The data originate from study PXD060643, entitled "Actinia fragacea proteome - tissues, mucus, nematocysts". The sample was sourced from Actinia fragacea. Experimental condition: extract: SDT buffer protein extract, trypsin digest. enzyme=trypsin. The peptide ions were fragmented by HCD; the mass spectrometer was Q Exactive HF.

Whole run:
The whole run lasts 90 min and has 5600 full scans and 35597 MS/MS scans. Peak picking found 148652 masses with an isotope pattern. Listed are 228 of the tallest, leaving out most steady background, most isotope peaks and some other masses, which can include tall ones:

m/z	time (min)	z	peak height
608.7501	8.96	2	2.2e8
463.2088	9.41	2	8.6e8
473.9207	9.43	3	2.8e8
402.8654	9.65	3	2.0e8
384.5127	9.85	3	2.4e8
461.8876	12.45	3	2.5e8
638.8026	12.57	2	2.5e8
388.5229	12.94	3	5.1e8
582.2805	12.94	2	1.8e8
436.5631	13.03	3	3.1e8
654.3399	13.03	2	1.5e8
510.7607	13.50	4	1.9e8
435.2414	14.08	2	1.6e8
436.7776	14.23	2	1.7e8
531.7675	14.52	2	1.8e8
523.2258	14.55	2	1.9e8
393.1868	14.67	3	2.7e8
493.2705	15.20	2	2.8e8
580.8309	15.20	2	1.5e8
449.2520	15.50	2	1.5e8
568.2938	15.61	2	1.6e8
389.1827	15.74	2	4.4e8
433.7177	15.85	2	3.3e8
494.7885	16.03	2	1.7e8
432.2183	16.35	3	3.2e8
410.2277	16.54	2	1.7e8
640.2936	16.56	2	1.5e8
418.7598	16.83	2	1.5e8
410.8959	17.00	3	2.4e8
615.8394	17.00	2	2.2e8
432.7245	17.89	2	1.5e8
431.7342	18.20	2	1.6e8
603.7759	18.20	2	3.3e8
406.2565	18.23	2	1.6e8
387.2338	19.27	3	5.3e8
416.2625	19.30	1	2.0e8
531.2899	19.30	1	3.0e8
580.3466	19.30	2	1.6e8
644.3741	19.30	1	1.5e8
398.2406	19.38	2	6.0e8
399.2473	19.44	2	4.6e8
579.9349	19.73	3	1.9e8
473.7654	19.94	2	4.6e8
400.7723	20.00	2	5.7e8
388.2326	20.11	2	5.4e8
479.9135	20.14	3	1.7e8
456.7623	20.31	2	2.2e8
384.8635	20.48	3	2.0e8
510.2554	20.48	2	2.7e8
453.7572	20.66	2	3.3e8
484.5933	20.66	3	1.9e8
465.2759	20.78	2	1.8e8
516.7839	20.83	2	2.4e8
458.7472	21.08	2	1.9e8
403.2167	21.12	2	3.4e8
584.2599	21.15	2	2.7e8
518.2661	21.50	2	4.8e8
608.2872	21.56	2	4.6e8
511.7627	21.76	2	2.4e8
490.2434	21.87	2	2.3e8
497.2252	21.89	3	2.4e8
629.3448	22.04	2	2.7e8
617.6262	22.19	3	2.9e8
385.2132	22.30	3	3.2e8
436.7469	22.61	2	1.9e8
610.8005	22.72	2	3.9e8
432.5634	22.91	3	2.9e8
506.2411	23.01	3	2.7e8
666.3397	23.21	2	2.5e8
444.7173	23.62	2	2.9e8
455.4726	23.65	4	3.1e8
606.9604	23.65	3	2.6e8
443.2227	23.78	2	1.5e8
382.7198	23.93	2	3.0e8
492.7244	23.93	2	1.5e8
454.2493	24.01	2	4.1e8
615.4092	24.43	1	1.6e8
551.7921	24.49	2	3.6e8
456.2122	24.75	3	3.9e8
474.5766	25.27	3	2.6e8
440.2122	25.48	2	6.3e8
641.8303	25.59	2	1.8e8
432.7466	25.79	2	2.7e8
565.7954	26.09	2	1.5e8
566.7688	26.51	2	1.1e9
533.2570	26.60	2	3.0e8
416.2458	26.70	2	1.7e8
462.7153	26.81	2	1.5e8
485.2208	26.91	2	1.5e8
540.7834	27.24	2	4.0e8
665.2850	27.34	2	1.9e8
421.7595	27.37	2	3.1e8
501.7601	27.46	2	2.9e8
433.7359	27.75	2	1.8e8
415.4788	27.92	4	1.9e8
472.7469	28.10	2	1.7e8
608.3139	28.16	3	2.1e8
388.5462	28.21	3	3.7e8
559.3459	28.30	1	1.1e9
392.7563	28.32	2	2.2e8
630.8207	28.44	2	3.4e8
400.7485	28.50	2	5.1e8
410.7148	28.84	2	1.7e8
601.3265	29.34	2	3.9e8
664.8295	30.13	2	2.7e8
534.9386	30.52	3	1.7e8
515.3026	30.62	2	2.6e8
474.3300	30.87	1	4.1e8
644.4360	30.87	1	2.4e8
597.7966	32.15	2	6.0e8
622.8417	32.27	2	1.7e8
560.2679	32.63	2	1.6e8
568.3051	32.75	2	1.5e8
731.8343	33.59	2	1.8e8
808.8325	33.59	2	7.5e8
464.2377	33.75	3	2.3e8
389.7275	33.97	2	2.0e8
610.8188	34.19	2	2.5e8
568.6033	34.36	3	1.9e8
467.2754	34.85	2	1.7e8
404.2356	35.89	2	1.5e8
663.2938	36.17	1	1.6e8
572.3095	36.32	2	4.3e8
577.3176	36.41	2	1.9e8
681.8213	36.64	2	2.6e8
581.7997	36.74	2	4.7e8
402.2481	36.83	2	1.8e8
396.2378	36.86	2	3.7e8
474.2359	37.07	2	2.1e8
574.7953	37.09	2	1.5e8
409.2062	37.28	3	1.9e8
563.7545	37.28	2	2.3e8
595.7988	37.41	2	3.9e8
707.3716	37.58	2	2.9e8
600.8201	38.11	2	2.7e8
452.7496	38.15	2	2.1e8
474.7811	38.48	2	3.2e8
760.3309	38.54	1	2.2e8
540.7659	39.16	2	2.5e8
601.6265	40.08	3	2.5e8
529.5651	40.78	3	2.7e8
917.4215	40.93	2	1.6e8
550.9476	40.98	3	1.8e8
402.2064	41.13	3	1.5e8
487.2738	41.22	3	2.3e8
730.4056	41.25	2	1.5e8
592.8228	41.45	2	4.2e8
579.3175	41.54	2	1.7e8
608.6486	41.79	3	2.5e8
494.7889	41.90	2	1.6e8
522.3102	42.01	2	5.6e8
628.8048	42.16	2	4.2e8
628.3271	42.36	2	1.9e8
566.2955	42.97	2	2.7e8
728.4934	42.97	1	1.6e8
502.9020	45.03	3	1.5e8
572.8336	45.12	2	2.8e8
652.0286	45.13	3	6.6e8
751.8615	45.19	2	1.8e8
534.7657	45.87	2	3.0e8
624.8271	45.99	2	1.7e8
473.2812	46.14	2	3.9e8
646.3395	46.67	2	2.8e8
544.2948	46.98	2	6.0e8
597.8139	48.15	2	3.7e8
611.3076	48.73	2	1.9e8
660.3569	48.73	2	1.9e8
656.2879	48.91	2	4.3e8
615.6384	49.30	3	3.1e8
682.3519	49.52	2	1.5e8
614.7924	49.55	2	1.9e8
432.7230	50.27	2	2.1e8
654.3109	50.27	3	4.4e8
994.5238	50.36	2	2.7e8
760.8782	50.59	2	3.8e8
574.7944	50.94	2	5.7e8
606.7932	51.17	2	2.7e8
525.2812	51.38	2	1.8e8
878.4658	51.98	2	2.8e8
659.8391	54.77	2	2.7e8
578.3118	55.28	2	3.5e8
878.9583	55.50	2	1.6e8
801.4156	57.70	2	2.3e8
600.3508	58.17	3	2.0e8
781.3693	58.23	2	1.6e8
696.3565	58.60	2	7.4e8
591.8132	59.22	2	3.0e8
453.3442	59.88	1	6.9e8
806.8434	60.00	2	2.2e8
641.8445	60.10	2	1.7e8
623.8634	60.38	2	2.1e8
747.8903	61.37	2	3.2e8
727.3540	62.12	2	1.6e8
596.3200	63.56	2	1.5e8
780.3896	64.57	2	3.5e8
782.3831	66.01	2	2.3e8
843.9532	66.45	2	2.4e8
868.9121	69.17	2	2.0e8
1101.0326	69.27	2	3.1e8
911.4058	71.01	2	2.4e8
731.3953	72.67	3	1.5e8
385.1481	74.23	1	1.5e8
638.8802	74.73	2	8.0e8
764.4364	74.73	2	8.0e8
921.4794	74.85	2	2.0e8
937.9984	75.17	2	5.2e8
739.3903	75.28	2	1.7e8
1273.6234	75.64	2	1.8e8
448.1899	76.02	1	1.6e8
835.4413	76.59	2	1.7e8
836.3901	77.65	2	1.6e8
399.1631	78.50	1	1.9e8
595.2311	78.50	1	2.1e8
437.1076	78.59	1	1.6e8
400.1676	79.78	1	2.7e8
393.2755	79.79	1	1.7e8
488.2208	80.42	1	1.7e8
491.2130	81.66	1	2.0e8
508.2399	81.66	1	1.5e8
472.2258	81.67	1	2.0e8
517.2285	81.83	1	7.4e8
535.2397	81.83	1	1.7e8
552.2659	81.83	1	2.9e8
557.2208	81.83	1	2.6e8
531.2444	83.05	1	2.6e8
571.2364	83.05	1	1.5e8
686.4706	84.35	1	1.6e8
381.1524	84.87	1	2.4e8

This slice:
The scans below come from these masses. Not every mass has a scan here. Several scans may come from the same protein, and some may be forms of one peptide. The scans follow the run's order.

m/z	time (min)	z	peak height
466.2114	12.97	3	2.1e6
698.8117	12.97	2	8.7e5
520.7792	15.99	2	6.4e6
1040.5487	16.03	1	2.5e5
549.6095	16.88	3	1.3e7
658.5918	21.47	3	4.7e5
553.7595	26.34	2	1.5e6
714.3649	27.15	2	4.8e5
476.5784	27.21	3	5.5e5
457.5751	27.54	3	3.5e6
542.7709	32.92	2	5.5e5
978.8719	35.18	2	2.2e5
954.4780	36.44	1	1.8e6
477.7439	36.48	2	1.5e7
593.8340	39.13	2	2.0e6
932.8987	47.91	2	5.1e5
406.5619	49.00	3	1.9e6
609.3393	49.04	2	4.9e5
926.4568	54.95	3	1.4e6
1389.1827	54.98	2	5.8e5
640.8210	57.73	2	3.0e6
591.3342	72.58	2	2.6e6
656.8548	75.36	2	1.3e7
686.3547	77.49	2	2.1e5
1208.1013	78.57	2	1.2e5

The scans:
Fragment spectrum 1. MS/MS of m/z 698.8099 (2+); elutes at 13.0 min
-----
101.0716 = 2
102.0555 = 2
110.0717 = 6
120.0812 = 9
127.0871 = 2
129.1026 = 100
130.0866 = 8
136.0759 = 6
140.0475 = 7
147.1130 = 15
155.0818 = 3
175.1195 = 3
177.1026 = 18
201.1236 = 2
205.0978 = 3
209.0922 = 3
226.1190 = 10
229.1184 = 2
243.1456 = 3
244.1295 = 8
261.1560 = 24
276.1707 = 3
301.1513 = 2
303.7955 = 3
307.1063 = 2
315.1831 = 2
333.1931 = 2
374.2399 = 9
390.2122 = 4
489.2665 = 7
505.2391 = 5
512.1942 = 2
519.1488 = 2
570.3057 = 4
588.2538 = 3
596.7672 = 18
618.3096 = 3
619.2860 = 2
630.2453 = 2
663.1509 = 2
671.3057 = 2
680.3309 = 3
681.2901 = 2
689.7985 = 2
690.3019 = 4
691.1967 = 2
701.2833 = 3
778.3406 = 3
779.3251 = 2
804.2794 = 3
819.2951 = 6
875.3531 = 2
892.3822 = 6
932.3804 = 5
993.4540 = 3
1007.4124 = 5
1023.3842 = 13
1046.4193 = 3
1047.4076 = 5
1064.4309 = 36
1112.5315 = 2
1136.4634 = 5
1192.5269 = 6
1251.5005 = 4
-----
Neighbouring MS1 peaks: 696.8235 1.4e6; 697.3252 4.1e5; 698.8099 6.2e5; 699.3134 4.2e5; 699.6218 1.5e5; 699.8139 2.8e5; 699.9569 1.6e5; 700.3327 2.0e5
Candidate sequences:
1. GFKGDNC(cam)EDINK, 90%
Source protein: Fibropellin-1-like (LOC116299776, A0A6P8I8G8, Actinia tenebrosa)
Ions assigned: {"102.06": "E immonium", "120.08": "F immonium", "129.10": "y1-H2O", "130.09": "y1-NH3", "147.11": "y1", "177.10": "a2", "201.12": "internal-DI-CO", "205.10": "b2", "229.12": "internal-DI", "243.15": "y2-H2O", "244.13": "y2-NH3", "261.16": "y2", "276.17": "internal-FK", "301.15": "internal-KGD", "315.18": "b3-H2O", "333.19": "b3", "374.24": "y3", "390.21": "b4", "489.27": "y4", "505.24": "b5", "512.19": "b9 2+", "519.15": "internal-DNC(cam)E", "588.25": "y10-NH3 2+", "596.77": "y10 2+", "618.31": "y5", "619.29": "b6", "690.30": "precursor-NH3 2+", "778.34": "y6", "875.35": "y7-NH3", "892.38": "y7", "1007.41": "y8", "1023.38": "b9", "1046.42": "y9-H2O", "1047.41": "y9-NH3", "1064.43": "y9", "1136.46": "b10", "1192.53": "y10"}

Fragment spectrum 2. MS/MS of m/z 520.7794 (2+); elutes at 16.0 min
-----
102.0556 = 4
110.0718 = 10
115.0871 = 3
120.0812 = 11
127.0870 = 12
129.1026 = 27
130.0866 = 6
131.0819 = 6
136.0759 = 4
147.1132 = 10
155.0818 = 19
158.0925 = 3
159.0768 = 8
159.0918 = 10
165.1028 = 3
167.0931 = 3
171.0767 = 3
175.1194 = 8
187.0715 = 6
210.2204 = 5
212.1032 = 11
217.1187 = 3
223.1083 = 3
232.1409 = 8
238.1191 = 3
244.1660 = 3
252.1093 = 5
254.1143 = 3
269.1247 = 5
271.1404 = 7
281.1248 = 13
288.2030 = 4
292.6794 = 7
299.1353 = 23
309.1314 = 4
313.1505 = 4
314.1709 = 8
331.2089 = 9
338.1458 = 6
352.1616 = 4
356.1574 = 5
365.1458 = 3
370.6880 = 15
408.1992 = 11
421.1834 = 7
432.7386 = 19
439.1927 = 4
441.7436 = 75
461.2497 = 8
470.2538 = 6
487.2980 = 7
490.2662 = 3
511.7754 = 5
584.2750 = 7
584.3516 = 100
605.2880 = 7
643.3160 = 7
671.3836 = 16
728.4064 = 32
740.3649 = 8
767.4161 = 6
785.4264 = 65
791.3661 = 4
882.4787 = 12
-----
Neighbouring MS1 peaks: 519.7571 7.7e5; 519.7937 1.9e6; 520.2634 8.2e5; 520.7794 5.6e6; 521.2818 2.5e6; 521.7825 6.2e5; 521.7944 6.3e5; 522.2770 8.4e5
Candidate sequences:
1. TGPGGSPGVVGR, 99%
Source protein: Fibropellin-1-like (LOC116299776, A0A6P8I8G8, Actinia tenebrosa)
Ions assigned: {"127.09": "internal-GP-CO", "131.08": "a2", "155.08": "internal-GP", "158.09": "y1-NH3", "159.08": "b2", "175.12": "y1", "212.10": "internal-GPG", "232.14": "y2", "238.12": "b3-H2O", "269.12": "internal-GPGG", "292.68": "y6 2+", "299.14": "internal-PGGS", "313.15": "b4", "331.21": "y3", "352.16": "b5-H2O", "432.74": "y10-H2O 2+", "439.19": "b6-H2O", "441.74": "y10 2+", "461.25": "y11-H2O 2+", "470.25": "y11 2+", "487.30": "y5", "511.78": "precursor-H2O 2+", "584.35": "y6", "671.38": "y7", "728.41": "y8", "767.42": "y9-H2O", "785.43": "y9", "882.48": "y10"}

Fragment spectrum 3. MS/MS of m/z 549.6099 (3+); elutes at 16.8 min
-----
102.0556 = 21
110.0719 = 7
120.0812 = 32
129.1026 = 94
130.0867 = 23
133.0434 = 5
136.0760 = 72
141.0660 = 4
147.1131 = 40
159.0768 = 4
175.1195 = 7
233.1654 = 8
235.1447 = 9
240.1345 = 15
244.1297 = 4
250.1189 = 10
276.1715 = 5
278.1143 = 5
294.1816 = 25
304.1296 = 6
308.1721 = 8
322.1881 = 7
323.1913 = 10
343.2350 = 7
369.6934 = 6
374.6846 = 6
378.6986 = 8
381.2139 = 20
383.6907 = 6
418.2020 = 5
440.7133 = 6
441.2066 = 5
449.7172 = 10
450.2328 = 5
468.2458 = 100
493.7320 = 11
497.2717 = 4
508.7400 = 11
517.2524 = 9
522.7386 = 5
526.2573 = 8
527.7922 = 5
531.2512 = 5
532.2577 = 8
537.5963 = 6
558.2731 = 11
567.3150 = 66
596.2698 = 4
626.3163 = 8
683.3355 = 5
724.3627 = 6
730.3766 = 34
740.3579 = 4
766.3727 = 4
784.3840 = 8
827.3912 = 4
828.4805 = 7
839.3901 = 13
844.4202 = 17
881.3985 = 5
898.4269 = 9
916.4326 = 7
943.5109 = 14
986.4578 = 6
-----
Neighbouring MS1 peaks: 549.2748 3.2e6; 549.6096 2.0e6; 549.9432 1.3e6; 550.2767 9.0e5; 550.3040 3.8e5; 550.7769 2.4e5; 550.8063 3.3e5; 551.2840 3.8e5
Candidate sequences: not identified

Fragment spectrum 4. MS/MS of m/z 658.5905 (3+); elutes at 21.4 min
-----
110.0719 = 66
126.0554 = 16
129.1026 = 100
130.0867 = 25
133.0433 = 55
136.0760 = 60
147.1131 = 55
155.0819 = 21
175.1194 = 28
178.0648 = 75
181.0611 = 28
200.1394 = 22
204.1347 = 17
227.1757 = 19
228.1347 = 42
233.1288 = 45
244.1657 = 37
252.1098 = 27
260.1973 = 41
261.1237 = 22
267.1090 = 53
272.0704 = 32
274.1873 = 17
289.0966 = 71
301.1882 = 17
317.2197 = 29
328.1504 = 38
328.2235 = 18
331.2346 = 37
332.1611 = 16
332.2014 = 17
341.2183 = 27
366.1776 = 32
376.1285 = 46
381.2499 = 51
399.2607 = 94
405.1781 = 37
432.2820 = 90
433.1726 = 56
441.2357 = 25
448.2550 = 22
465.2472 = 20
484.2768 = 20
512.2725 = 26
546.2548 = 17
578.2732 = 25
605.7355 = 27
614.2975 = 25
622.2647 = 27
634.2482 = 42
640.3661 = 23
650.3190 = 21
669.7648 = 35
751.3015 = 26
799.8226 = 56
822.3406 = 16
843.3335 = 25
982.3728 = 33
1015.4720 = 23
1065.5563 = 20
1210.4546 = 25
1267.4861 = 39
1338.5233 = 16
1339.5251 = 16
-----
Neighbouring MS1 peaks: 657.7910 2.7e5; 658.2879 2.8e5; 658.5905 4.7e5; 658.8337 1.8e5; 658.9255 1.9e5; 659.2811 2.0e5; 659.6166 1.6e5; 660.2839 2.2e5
Candidate sequences:
1. C(cam)QSPYAGPMC(cam)EDDRC(cam)K, 99%
Source protein: Fibropellin-1-like (LOC116299776, A0A6P8I8G8, Actinia tenebrosa)
Ions assigned: {"129.10": "y1-H2O", "130.09": "y1-NH3", "133.04": "a1", "136.08": "Y immonium", "147.11": "y1", "272.07": "b2-NH3", "289.10": "b2", "332.16": "internal-PYA", "376.13": "b3", "578.27": "y4", "605.74": "y9 2+", "634.25": "y10 2+", "669.76": "y11 2+", "751.30": "y12 2+", "799.82": "y13 2+", "822.34": "y6", "843.33": "y14 2+", "982.37": "y7", "1210.45": "y9", "1267.49": "y10", "1338.52": "y11", "1339.53": "y11 isotope"}

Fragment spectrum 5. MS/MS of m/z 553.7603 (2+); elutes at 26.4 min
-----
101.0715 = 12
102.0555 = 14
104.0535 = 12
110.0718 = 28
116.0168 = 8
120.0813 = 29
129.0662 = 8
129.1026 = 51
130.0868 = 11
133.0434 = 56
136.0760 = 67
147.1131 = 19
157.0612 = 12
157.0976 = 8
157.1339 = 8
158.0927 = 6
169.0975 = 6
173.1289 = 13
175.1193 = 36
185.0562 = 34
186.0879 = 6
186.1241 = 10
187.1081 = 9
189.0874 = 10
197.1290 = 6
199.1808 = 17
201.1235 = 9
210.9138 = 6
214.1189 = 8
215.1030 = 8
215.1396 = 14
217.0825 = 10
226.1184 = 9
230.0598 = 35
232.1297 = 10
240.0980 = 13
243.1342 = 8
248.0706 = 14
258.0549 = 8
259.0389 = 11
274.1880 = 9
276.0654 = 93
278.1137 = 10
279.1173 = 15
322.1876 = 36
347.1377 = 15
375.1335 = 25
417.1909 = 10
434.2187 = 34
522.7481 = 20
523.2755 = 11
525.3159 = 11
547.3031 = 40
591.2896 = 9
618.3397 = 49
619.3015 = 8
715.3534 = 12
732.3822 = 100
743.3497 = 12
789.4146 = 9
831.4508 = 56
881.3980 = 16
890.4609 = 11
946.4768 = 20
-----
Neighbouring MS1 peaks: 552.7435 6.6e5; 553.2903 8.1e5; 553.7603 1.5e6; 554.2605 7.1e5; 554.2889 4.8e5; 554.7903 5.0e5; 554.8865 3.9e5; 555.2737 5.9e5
Candidate sequences:
1. C(cam)DVNAIC(cam)VR, 99%
Source protein: Fibropellin-1-like (LOC116299776, A0A6P8I8G8, Actinia tenebrosa)
Ions assigned: {"133.04": "a1", "158.09": "y1-NH3", "175.12": "y1", "186.09": "internal-NA", "186.12": "internal-VN-CO", "187.11": "internal-DV-CO", "214.12": "internal-VN", "215.10": "internal-DV", "248.07": "a2", "258.05": "b2-H2O", "274.19": "y2", "276.07": "b2", "347.14": "a3", "375.13": "b3", "417.19": "y3-NH3", "434.22": "y3", "547.30": "y4", "618.34": "y5", "715.35": "y6-NH3", "732.38": "y6", "831.45": "y7", "946.48": "y8"}

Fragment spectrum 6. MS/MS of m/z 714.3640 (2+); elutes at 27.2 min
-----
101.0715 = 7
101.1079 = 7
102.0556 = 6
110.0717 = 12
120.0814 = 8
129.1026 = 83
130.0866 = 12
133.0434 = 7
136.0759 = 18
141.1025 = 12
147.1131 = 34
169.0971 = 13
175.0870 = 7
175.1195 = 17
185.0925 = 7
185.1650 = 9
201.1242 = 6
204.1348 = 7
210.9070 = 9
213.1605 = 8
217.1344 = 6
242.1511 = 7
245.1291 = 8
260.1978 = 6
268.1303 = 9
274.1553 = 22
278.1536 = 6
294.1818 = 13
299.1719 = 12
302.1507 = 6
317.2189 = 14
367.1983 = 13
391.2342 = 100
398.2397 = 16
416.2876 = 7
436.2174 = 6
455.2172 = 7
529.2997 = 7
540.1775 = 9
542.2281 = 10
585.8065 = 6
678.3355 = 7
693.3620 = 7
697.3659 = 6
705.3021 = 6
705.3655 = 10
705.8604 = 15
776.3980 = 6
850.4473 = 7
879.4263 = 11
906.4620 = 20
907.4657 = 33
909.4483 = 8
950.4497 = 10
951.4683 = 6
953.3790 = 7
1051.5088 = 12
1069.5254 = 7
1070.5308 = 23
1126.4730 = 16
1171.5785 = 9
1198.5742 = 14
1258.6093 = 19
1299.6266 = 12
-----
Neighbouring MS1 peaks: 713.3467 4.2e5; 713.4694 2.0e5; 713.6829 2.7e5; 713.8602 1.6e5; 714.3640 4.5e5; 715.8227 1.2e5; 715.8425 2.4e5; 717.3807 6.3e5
Candidate sequences:
1. KTFTAADMNTSLK, 99%
Source protein: UBX domain-containing protein 1-A-like (LOC116294357, A0A6P8HQG7, Actinia tenebrosa)
Ions assigned: {"101.11": "a1", "120.08": "F immonium", "129.10": "y1-H2O", "130.09": "y1-NH3", "147.11": "y1", "260.20": "y2", "693.36": "y6", "705.37": "precursor-H2O 2+", "879.43": "y8", "1051.51": "y10", "1198.57": "y11", "1299.63": "y12"}

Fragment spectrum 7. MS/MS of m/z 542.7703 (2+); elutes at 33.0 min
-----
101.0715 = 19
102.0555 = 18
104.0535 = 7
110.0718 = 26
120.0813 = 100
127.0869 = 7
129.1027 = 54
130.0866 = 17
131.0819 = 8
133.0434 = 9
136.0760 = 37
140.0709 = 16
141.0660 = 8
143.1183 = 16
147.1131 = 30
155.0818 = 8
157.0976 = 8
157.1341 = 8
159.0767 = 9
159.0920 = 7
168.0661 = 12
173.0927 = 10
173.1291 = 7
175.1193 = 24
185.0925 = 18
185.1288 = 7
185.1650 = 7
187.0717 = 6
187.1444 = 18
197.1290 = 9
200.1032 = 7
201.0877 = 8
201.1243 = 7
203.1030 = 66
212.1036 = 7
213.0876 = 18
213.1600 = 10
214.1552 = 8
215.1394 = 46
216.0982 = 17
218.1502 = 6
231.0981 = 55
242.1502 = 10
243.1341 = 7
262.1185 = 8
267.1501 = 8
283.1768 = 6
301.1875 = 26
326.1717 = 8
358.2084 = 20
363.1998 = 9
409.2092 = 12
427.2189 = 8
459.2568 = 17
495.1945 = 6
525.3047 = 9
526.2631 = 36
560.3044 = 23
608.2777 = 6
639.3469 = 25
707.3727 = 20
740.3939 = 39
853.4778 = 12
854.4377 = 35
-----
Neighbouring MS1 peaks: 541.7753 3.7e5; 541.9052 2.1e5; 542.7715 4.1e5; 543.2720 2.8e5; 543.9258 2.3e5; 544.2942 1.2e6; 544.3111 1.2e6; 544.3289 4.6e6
Candidate sequences:
1. TEFFTTGPGK, 99%
Source protein: Translationally-controlled tumor protein homolog (LOC116291963, A0A6P8HQX1, Actinia tenebrosa)
Ions assigned: {"102.06": "E immonium", "120.08": "F immonium", "129.10": "y1-H2O", "130.09": "y1-NH3", "147.11": "y1", "203.10": "a2", "212.10": "internal-GPG", "213.09": "b2-H2O", "231.10": "b2", "283.18": "y3-H2O", "301.19": "y3", "358.21": "y4", "459.26": "y5", "560.30": "y6", "608.28": "b5-H2O", "707.37": "y7", "854.44": "y8"}

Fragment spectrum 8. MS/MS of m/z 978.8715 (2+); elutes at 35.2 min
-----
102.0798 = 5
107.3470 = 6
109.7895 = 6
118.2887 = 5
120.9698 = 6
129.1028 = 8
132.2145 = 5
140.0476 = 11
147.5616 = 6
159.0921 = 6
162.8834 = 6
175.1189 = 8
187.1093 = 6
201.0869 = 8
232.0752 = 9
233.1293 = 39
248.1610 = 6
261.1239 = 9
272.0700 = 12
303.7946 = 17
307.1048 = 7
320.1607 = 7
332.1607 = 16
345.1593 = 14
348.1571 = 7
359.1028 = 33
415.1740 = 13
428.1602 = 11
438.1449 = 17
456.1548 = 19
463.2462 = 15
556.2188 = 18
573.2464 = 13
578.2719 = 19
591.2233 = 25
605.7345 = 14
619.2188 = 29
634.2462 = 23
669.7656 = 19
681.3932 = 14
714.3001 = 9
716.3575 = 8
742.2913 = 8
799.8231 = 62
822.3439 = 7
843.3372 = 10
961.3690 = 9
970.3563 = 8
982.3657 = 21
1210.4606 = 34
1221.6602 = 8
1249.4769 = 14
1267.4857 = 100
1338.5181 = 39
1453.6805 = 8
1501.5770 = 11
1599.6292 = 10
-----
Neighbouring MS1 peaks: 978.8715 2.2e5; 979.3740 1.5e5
Against scan 4, this peptide measures about 17.02 Da lighter. Recurring here: scan 4's y9, y9 2+, y10, y10 2+, y11, y11 2+, y13 2+ and y14 2+. Moved by the same mass: scan 4's b2 to 272.07, b3 to 359.10.
Candidate sequences:
1. C(cam)Q(-nh3)SPYAGPMC(cam)EDDRC(cam)K, 90%
Source protein: Fibropellin-1-like (LOC116299776, A0A6P8I8G8, Actinia tenebrosa)
Ions assigned: {"129.10": "y1-H2O", "233.13": "internal-PY-CO", "261.12": "internal-PY", "272.07": "b2", "332.16": "internal-PYA", "348.16": "internal-SPY", "359.10": "b3", "428.16": "a4", "438.14": "b4-H2O", "456.15": "b4", "463.25": "y3", "578.27": "y4", "591.22": "a5", "605.73": "y9 2+", "619.22": "b5", "634.25": "y10 2+", "669.77": "y11 2+", "742.29": "y12-H2O 2+", "799.82": "y13 2+", "822.34": "y6", "843.34": "y14 2+", "970.36": "precursor-NH3 2+", "982.37": "y7", "1210.46": "y9", "1249.48": "y10-H2O", "1267.49": "y10", "1338.52": "y11", "1501.58": "y12"}

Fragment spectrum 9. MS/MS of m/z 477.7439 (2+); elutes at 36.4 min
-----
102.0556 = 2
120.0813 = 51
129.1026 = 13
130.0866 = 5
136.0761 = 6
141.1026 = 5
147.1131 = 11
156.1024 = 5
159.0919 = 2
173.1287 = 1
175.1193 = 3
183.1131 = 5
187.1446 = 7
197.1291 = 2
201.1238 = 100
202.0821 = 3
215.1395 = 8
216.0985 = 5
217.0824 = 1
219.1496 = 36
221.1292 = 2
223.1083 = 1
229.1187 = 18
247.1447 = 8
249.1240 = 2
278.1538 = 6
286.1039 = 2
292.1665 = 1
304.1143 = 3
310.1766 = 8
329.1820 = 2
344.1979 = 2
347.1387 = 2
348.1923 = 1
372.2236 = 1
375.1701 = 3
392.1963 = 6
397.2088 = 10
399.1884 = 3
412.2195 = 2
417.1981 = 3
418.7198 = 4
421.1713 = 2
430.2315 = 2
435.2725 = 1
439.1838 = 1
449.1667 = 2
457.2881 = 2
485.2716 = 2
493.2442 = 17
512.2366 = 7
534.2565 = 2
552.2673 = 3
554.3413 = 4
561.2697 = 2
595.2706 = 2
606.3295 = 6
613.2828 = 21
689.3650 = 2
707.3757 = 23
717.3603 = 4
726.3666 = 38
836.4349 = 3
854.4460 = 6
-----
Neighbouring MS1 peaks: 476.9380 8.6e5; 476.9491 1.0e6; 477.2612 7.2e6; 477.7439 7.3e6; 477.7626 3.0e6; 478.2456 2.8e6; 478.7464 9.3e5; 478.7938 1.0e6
Candidate sequences:
1. DILTDSYK, 99%
Source protein: Translationally-controlled tumor protein homolog (LOC116291963, A0A6P8HQX1, Actinia tenebrosa)
Ions assigned: {"129.10": "y1-H2O", "130.09": "y1-NH3", "136.08": "Y immonium", "147.11": "y1", "187.14": "internal-LT-CO", "197.13": "internal-LT-H2O", "201.12": "a2", "215.14": "internal-LT", "217.08": "internal-TD", "229.12": "b2", "286.10": "internal-TDS-H2O", "292.17": "y2-H2O", "304.11": "internal-TDS", "310.18": "y2", "397.21": "y3", "417.20": "internal-LTDS", "512.24": "y4", "595.27": "y5-H2O", "613.28": "y5", "726.37": "y6"}

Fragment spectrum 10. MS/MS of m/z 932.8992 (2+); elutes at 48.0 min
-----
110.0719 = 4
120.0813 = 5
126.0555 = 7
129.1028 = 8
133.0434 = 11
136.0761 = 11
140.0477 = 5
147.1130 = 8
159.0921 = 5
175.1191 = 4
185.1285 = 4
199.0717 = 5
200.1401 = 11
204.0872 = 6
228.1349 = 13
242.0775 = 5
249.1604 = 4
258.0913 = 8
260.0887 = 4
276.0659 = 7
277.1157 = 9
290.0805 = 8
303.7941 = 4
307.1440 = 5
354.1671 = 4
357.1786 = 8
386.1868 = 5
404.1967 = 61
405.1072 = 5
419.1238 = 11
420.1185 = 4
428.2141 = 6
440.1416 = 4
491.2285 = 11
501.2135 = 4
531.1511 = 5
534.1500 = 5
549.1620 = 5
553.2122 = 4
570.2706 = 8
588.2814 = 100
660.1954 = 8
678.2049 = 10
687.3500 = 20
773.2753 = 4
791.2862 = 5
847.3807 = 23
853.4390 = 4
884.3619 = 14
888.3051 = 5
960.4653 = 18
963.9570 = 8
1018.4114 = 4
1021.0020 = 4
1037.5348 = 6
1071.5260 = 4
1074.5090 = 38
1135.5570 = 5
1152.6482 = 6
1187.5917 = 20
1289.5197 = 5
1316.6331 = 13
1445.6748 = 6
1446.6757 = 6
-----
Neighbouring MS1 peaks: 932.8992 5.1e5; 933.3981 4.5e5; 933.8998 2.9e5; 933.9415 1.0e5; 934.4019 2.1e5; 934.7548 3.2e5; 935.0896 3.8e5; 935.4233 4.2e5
Candidate sequences:
1. GSDC(cam)EEINLC(cam)VPSPC(cam)K, 99%
Source protein: Fibropellin-1-like (LOC116299776, A0A6P8I8G8, Actinia tenebrosa)
Ions assigned: {"129.10": "y1-H2O", "133.04": "C(cam) immonium", "147.11": "y1", "200.14": "internal-IN-CO", "228.13": "internal-IN", "242.08": "b3-H2O", "258.09": "internal-PC(cam)", "260.09": "b3", "276.07": "internal-DC(cam)", "290.08": "internal-C(cam)E", "307.14": "y2", "357.18": "internal-EIN", "386.19": "y3-H2O", "404.20": "y3", "405.11": "internal-DC(cam)E", "419.12": "internal-C(cam)EE", "420.12": "b4", "491.23": "y4", "531.15": "b5-H2O", "534.15": "internal-DC(cam)EE", "549.16": "b5", "570.27": "y5-H2O", "588.28": "y5", "660.20": "b6-H2O", "678.20": "b6", "687.35": "y6", "773.28": "b7-H2O", "791.29": "b7", "847.38": "y7", "888.31": "b8-NH3", "960.47": "y8", "1018.41": "b9", "1074.51": "y9", "1187.59": "y10", "1316.63": "y11", "1445.67": "y12", "1446.68": "y12 isotope"}

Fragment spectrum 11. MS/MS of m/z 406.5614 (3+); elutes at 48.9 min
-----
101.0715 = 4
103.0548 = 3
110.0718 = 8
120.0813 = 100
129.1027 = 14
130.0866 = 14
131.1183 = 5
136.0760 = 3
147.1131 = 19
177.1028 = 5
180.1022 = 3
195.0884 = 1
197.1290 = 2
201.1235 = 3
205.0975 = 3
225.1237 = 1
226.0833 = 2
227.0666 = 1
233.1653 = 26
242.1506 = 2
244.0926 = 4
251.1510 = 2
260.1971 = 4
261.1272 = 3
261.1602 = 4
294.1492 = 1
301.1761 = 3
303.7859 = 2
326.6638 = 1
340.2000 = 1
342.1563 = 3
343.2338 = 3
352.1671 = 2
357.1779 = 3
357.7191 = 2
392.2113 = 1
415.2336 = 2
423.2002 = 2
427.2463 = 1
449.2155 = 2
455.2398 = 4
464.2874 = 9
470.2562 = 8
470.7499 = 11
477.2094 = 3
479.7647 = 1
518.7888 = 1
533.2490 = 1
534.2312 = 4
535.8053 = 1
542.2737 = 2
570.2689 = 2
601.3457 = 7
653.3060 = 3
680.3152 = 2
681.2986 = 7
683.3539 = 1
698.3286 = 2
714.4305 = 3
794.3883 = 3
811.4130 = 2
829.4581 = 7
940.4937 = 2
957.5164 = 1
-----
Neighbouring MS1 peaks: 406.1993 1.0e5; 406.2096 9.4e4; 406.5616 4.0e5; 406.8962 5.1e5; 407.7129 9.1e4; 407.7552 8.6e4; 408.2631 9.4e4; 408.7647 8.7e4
Candidate sequences:
1. FLQDLHGFIK, 99%
Source protein: Complement component 1 Q subcomponent-binding protein, mitochondrial-like (LOC116287896, A0A6P8H4V5, Actinia tenebrosa)
Ions assigned: {"101.07": "Q immonium", "110.07": "H immonium", "120.08": "F immonium", "129.10": "y1-H2O", "130.09": "y1-NH3", "147.11": "y1", "177.10": "internal-GF-CO", "195.09": "internal-HG", "205.10": "internal-GF", "233.17": "a2", "242.15": "internal-LQ", "244.09": "internal-QD", "251.15": "internal-LH", "260.20": "y2", "261.16": "b2", "301.18": "y5 2+", "342.16": "internal-HGF", "357.18": "internal-LQD", "357.72": "y6 2+", "415.23": "y7 2+", "423.20": "internal-DLHG", "455.24": "internal-LHGF", "464.29": "y4", "470.26": "y8-H2O 2+", "470.75": "y8-NH3 2+", "535.81": "y9 2+", "601.35": "y5", "714.43": "y6", "794.39": "b7-NH3", "811.41": "b7", "829.46": "y7", "940.49": "y8-NH3", "957.52": "y8"}

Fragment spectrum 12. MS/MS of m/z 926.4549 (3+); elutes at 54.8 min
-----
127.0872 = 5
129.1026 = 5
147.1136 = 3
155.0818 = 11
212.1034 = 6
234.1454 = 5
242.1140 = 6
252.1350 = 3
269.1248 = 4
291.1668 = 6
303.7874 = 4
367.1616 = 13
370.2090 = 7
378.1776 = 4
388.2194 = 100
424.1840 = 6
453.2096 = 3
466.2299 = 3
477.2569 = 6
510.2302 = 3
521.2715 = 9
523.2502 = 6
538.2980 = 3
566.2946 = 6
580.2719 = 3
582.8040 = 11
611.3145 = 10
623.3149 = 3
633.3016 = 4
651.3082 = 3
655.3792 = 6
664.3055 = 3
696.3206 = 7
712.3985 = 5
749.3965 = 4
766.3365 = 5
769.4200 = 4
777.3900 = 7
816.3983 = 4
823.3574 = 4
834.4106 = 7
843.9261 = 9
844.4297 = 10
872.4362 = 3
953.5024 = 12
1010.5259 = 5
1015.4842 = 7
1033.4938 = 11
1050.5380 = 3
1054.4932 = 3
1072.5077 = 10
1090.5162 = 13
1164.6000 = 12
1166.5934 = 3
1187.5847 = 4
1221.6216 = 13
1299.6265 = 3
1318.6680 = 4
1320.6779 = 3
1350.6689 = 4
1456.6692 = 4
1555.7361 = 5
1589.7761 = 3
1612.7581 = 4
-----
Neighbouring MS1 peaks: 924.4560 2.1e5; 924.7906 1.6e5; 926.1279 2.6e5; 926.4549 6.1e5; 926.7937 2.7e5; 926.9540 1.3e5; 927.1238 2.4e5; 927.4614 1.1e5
Candidate sequences:
1. GPSGPP(ox)GSNGPLGPPGDVGPGGPSGGPGLPGSK, 30%
2. GPSGPP(ox)GSNGPLGPPGDVGPGGPSGGPGIPGSK, 30%
Source protein: Collagen alpha-1(I) chain-like (LOC116293465, A0A6P8HLZ0, Actinia tenebrosa), if the peptide is right
Ions assigned (best match): {"127.09": "a2", "129.10": "y1-H2O", "147.11": "y1", "155.08": "b2", "212.10": "internal-GPG", "234.15": "y2", "242.11": "b3", "252.14": "internal-GPP", "269.12": "internal-NGP", "291.17": "y3", "367.16": "internal-PPGD", "370.21": "y4-H2O", "378.18": "b5-H2O", "388.22": "y4", "453.21": "internal-PGGPSG", "466.23": "internal-PPGDV", "477.26": "y11 2+", "523.25": "internal-PPGDVG", "582.80": "y14 2+", "611.31": "y15 2+", "655.38": "y7", "712.40": "y8", "769.42": "y9", "843.93": "y20 2+", "844.43": "y20 2+ isotope", "872.44": "y21 2+", "953.50": "y11", "1010.53": "y12", "1164.60": "y14", "1221.62": "y15"}

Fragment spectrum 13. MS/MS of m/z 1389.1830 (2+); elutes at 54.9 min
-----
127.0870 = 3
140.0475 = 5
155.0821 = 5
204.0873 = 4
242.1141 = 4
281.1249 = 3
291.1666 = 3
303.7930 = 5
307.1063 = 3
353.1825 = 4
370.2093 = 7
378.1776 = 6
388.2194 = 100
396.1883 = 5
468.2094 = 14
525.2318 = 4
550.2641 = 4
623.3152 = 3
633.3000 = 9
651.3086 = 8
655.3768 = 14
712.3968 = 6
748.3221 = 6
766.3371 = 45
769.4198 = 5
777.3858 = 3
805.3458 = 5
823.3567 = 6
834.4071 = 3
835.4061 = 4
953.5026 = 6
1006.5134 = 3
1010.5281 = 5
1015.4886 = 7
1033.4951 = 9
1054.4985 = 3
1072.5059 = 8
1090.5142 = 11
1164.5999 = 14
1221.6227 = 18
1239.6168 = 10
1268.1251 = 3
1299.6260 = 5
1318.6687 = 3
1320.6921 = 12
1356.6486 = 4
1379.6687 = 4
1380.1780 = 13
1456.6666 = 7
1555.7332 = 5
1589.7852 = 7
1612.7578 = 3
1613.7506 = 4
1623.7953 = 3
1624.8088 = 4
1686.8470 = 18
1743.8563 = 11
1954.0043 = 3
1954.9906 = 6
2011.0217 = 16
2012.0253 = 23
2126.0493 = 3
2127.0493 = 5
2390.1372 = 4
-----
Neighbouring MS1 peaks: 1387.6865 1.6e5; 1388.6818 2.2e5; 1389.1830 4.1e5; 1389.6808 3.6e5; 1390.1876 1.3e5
Candidate sequences:
1. GPSGPP(ox)GSNGPLGPPGDVGPGGPSGGPGLPGSK, 30%
2. GPSGPP(ox)GSNGPLGPPGDVGPGGPSGGPGIPGSK, 30%
Source protein: Collagen alpha-1(I) chain-like (LOC116293465, A0A6P8HLZ0, Actinia tenebrosa), if the peptide is right
Ions assigned (best match): {"127.09": "a2", "155.08": "b2", "242.11": "b3", "281.12": "b4-H2O", "291.17": "y3", "370.21": "y4-H2O", "378.18": "b5-H2O", "388.22": "y4", "396.19": "b5", "655.38": "y7", "712.40": "y8", "769.42": "y9", "835.41": "y20-NH3 2+", "953.50": "y11", "1010.53": "y12", "1164.60": "y14", "1221.62": "y15", "1320.69": "y16", "1380.18": "precursor-H2O 2+", "1589.79": "y19", "1613.75": "b19", "1686.85": "y20", "1743.86": "y21", "1954.00": "y23", "2011.02": "y24", "2012.03": "y24 isotope", "2390.14": "b29"}

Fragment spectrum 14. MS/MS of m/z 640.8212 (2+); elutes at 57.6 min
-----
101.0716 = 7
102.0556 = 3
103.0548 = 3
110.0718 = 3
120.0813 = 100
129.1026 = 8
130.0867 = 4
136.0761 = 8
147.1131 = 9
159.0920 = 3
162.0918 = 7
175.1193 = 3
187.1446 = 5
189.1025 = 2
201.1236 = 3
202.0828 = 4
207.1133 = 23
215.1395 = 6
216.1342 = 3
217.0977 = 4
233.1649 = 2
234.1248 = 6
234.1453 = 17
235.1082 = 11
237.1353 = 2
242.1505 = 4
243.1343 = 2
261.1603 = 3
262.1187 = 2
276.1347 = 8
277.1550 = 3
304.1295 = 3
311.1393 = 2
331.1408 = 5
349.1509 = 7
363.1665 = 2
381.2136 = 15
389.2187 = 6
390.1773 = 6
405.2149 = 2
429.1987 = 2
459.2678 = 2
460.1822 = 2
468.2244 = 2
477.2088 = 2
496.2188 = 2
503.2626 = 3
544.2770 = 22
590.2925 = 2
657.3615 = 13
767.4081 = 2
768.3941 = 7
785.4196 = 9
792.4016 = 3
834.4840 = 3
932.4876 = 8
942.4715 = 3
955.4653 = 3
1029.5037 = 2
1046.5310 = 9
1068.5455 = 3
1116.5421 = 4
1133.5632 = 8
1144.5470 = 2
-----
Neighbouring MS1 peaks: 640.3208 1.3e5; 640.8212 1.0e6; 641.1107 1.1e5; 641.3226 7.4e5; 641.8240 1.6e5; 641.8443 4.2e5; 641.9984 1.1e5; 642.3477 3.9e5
Candidate sequences:
1. FSNFQIYFSK, 99%
Source protein: Translationally-controlled tumor protein homolog (LOC116291963, A0A6P8HQX1, Actinia tenebrosa)
Ions assigned: {"101.07": "Q immonium", "120.08": "F immonium", "129.10": "y1-H2O", "130.09": "y1-NH3", "136.08": "Y immonium", "147.11": "y1", "202.08": "internal-SN", "207.11": "a2", "216.13": "y2-H2O", "217.10": "b2-H2O", "234.12": "internal-NF-CO", "234.15": "y2", "235.11": "b2", "242.15": "internal-QI", "262.12": "internal-NF", "276.13": "internal-FQ", "277.16": "internal-IY", "311.14": "internal-YF", "331.14": "b3-H2O", "349.15": "b3", "381.21": "y3", "389.22": "internal-FQI", "390.18": "internal-NFQ", "405.21": "internal-QIY", "468.22": "a4", "477.21": "internal-SNFQ", "496.22": "b4", "503.26": "internal-NFQI", "544.28": "y4", "657.36": "y5", "767.41": "y6-H2O", "768.39": "y6-NH3", "785.42": "y6", "932.49": "y7", "1029.50": "y8-NH3", "1046.53": "y8", "1116.54": "y9-NH3", "1133.56": "y9"}

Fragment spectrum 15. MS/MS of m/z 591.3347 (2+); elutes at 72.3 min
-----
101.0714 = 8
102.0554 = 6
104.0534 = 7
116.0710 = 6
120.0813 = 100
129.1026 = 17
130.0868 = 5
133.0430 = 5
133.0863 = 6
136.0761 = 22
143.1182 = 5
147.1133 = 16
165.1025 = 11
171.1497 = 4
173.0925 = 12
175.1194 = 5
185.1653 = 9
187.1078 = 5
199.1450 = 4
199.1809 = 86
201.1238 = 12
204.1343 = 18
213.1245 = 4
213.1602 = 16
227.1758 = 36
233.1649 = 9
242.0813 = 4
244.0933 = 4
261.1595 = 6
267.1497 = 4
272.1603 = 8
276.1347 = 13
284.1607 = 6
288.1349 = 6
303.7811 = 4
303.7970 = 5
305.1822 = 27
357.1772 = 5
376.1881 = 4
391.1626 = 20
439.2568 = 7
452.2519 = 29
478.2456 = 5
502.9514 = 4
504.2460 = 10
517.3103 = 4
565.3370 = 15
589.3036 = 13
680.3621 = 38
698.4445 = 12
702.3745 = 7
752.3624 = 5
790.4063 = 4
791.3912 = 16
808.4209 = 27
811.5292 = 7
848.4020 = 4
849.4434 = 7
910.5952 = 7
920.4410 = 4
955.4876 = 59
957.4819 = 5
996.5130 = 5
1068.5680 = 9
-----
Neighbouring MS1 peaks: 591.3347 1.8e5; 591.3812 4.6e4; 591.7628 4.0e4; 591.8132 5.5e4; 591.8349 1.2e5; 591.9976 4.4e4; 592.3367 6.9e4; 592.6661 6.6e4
Candidate sequences:
1. LLFQDIFTGK, 99%
Source protein: Translationally-controlled tumor protein homolog (LOC116291963, A0A6P8HQX1, Actinia tenebrosa)
Ions assigned: {"101.07": "Q immonium", "120.08": "F immonium", "129.10": "y1-H2O", "130.09": "y1-NH3", "147.11": "y1", "187.11": "y2-NH3", "199.18": "a2", "204.13": "y2", "227.18": "b2", "233.16": "internal-LF-CO", "244.09": "internal-QD", "261.16": "internal-LF", "276.13": "internal-FQ", "305.18": "y3", "357.18": "internal-QDI", "376.19": "internal-DIF", "391.16": "internal-FQD", "452.25": "y4", "478.25": "y8 2+", "504.25": "internal-LFQD", "565.34": "y5", "680.36": "y6", "790.41": "y7-H2O", "791.39": "y7-NH3", "808.42": "y7", "955.49": "y8", "1068.57": "y9"}

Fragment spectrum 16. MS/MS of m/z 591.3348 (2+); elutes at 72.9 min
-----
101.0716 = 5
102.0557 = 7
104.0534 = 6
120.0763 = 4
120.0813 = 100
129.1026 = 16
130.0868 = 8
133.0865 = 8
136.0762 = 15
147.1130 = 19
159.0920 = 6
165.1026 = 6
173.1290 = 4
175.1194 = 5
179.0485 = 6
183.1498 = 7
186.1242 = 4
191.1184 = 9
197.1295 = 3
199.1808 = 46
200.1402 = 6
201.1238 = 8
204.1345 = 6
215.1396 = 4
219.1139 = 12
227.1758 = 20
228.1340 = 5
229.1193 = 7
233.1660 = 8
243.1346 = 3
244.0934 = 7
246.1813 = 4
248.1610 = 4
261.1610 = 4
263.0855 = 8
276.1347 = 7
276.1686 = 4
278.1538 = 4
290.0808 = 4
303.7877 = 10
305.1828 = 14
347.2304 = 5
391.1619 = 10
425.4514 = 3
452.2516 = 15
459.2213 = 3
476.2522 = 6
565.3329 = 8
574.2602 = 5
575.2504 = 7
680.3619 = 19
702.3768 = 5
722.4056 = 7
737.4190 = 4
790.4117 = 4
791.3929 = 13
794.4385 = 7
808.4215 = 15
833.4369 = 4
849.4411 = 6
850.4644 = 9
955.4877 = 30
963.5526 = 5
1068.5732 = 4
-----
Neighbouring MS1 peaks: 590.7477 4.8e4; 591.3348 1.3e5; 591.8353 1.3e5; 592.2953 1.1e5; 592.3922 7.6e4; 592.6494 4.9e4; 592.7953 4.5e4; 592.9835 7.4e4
The same precursor as scan 15. Recurring here: scan 15's y2, y3, y4, y5, y6, y7, y8 and y9.
Candidate sequences:
1. LLFQDIFTGK, 99%
Source protein: Translationally-controlled tumor protein homolog (LOC116291963, A0A6P8HQX1, Actinia tenebrosa)
Ions assigned: {"101.07": "Q immonium", "120.08": "F immonium", "129.10": "y1-H2O", "130.09": "y1-NH3", "147.11": "y1", "186.12": "y2-H2O", "199.18": "a2", "201.12": "internal-DI-CO", "204.13": "y2", "227.18": "b2", "229.12": "internal-DI", "233.17": "internal-LF-CO", "244.09": "internal-QD", "261.16": "internal-LF", "276.13": "internal-FQ", "305.18": "y3", "391.16": "internal-FQD", "452.25": "y4", "565.33": "y5", "680.36": "y6", "790.41": "y7-H2O", "791.39": "y7-NH3", "808.42": "y7", "955.49": "y8", "1068.57": "y9"}

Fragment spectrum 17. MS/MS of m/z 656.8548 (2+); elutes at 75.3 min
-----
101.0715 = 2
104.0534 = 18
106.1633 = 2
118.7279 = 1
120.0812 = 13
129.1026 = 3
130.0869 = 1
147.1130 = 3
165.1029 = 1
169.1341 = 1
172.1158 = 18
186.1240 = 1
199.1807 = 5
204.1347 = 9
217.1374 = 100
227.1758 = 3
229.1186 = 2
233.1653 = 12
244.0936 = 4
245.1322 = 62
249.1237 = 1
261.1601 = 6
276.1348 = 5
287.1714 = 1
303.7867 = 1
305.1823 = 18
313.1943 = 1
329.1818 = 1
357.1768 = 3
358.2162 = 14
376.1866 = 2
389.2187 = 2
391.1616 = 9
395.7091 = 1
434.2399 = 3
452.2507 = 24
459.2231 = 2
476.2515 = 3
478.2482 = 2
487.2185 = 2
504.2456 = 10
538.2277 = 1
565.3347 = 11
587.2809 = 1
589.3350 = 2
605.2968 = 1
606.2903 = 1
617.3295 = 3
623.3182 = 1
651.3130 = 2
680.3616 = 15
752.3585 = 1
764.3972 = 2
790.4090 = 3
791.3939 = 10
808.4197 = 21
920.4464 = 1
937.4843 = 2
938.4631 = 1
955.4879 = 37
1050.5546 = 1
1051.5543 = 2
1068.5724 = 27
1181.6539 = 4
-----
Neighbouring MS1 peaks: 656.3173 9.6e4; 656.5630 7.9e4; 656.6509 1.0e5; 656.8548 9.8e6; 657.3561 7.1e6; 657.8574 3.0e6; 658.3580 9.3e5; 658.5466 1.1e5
Relative to scan 16, the neutral mass is about 131.04 Da heavier. The peaks in common include scan 16's y2, y3, y4, y5, y6, y7, y8 and y9. Moved by the same mass: that scan's b2 to 358.22 (b3 here).
Candidate sequences:
1. MLLFQDIFTGK, 99%
Source protein: Translationally-controlled tumor protein homolog (LOC116291963, A0A6P8HQX1, Actinia tenebrosa)
Ions assigned: {"101.07": "Q immonium", "104.05": "M immonium", "120.08": "F immonium", "129.10": "y1-H2O", "130.09": "y1-NH3", "147.11": "y1", "186.12": "y2-H2O", "199.18": "internal-LL-CO", "204.13": "y2", "217.14": "a2", "227.18": "internal-LL", "229.12": "internal-DI", "233.17": "internal-LF-CO", "244.09": "internal-QD", "245.13": "b2", "249.12": "internal-FT", "261.16": "internal-LF", "276.13": "internal-FQ", "287.17": "y3-H2O", "305.18": "y3", "357.18": "internal-QDI", "358.22": "b3", "376.19": "internal-DIF", "389.22": "internal-LFQ", "391.16": "internal-FQD", "395.71": "y7-H2O 2+", "434.24": "y4-H2O", "452.25": "y4", "478.25": "y8 2+", "504.25": "internal-LFQD", "565.33": "y5", "680.36": "y6", "790.41": "y7-H2O", "791.39": "y7-NH3", "808.42": "y7", "937.48": "y8-H2O", "938.46": "y8-NH3", "955.49": "y8", "1050.55": "y9-H2O", "1051.55": "y9-NH3", "1068.57": "y9", "1181.65": "y10"}

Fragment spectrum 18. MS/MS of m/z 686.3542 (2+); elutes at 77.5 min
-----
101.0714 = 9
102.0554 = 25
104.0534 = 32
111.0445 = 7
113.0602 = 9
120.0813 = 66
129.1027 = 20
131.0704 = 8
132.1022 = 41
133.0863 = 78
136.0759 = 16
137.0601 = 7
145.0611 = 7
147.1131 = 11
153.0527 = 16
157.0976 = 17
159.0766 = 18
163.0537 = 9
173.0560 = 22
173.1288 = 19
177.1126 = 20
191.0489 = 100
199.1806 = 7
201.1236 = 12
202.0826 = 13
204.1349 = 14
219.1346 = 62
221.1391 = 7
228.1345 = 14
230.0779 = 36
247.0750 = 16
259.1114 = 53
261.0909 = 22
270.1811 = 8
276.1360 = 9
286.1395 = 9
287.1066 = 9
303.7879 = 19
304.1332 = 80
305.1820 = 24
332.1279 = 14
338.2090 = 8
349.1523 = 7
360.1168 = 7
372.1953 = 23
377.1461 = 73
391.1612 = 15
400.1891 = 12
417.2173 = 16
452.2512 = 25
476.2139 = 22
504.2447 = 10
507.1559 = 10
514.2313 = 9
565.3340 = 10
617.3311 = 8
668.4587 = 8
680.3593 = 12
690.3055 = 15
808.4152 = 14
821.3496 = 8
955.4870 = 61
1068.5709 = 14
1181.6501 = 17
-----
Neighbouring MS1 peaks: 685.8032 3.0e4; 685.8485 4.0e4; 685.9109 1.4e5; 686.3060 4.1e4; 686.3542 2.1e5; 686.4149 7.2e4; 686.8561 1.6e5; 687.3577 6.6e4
Compared with scan 17, the neutral mass is about 59.00 Da heavier. Recurring here: scan 17's y3, y4, y5, y6, y7, y8, y9 and y10. Shifted by that mass: scan 17's b2 to 304.13, b3 to 417.22.
Candidate sequences:
1. (carb)-M(ox)LLFQDIFTGK, 90%
Source protein: Translationally-controlled tumor protein homolog (LOC116291963, A0A6P8HQX1, Actinia tenebrosa)
Ions assigned: {"101.07": "Q immonium", "104.05": "M immonium", "120.08": "F immonium", "129.10": "y1-H2O", "147.11": "y1", "163.05": "a1", "191.05": "b1", "204.13": "y2", "276.14": "a2", "304.13": "b2", "305.18": "y3", "391.16": "internal-FQD", "417.22": "b3", "452.25": "y4", "504.24": "internal-LFQD", "565.33": "y5", "680.36": "y6", "808.42": "y7", "955.49": "y8", "1068.57": "y9", "1181.65": "y10"}

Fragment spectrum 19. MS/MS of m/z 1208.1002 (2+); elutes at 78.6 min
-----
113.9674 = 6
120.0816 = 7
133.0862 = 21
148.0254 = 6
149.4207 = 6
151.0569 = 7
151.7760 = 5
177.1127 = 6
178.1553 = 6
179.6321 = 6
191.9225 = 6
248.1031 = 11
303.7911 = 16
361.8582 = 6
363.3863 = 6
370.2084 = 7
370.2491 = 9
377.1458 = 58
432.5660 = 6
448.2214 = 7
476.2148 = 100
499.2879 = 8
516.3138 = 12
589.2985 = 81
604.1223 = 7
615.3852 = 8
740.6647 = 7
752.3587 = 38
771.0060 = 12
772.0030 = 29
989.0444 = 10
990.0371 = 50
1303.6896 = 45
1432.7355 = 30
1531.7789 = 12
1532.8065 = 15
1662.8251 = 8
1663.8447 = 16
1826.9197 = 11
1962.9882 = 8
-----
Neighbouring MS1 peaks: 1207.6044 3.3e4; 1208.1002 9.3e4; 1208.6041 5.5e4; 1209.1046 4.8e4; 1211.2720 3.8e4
Candidate sequences: unassigned

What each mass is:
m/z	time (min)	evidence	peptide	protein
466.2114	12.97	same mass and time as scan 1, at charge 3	GFKGDNC(cam)EDINK	Fibropellin-1-like (A0A6P8I8G8)
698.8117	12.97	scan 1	GFKGDNC(cam)EDINK	Fibropellin-1-like (A0A6P8I8G8)
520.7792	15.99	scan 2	TGPGGSPGVVGR	Fibropellin-1-like (A0A6P8I8G8)
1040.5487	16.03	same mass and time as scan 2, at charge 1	TGPGGSPGVVGR	Fibropellin-1-like (A0A6P8I8G8)
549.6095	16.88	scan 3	unknown	-
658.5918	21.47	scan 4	C(cam)QSPYAGPMC(cam)EDDRC(cam)K	Fibropellin-1-like (A0A6P8I8G8)
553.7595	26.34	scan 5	C(cam)DVNAIC(cam)VR	Fibropellin-1-like (A0A6P8I8G8)
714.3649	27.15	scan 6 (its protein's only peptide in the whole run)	KTFTAADMNTSLK	UBX domain-containing protein 1-A-like (A0A6P8HQG7) (rests on one peptide)
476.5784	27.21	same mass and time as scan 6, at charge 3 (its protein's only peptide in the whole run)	KTFTAADMNTSLK	UBX domain-containing protein 1-A-like (A0A6P8HQG7) (rests on one peptide)
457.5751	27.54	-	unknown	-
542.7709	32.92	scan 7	TEFFTTGPGK	Translationally-controlled tumor protein homolog (A0A6P8HQX1)
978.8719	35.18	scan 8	C(cam)Q(-nh3)SPYAGPMC(cam)EDDRC(cam)K	Fibropellin-1-like (A0A6P8I8G8)
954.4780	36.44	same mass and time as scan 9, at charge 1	DILTDSYK	Translationally-controlled tumor protein homolog (A0A6P8HQX1)
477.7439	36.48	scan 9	DILTDSYK	Translationally-controlled tumor protein homolog (A0A6P8HQX1)
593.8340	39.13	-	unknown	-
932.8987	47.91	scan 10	GSDC(cam)EEINLC(cam)VPSPC(cam)K	Fibropellin-1-like (A0A6P8I8G8)
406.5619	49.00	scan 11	FLQDLHGFIK	Complement component 1 Q subcomponent-binding protein, mitochondrial-like (A0A6P8H4V5)
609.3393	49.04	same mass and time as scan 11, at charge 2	FLQDLHGFIK	Complement component 1 Q subcomponent-binding protein, mitochondrial-like (A0A6P8H4V5)
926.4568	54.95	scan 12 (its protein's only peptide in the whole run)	GPSGPP(ox)GSNGPLGPPGDVGPGGPSGGPGLPGSK (only a guess)	Collagen alpha-1(I) chain-like (A0A6P8HLZ0), if the peptide is right (rests on one peptide)
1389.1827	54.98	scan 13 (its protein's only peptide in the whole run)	GPSGPP(ox)GSNGPLGPPGDVGPGGPSGGPGLPGSK (only a guess)	Collagen alpha-1(I) chain-like (A0A6P8HLZ0), if the peptide is right (rests on one peptide)
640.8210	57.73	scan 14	FSNFQIYFSK	Translationally-controlled tumor protein homolog (A0A6P8HQX1)
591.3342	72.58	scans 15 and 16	LLFQDIFTGK	Translationally-controlled tumor protein homolog (A0A6P8HQX1)
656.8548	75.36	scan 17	MLLFQDIFTGK	Translationally-controlled tumor protein homolog (A0A6P8HQX1)
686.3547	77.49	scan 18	(carb)-M(ox)LLFQDIFTGK	Translationally-controlled tumor protein homolog (A0A6P8HQX1)
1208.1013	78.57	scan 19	unknown	-

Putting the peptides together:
- Scans 1, 2, 4, 5, 8 and 10: 5 peptides of Fibropellin-1-like (LOC116299776, A0A6P8I8G8, Actinia tenebrosa). These scans cover residues 161-172, 203-218, 367-382, 554-565 and 698-706 of its 794 residues.
- Scans 7, 9, 14, 15, 16, 17 and 18: 5 peptides of Translationally-controlled tumor protein homolog (LOC116291963, A0A6P8HQX1, Actinia tenebrosa). These scans cover residues 1-19, 119-128 and 131-140 of its 179 residues.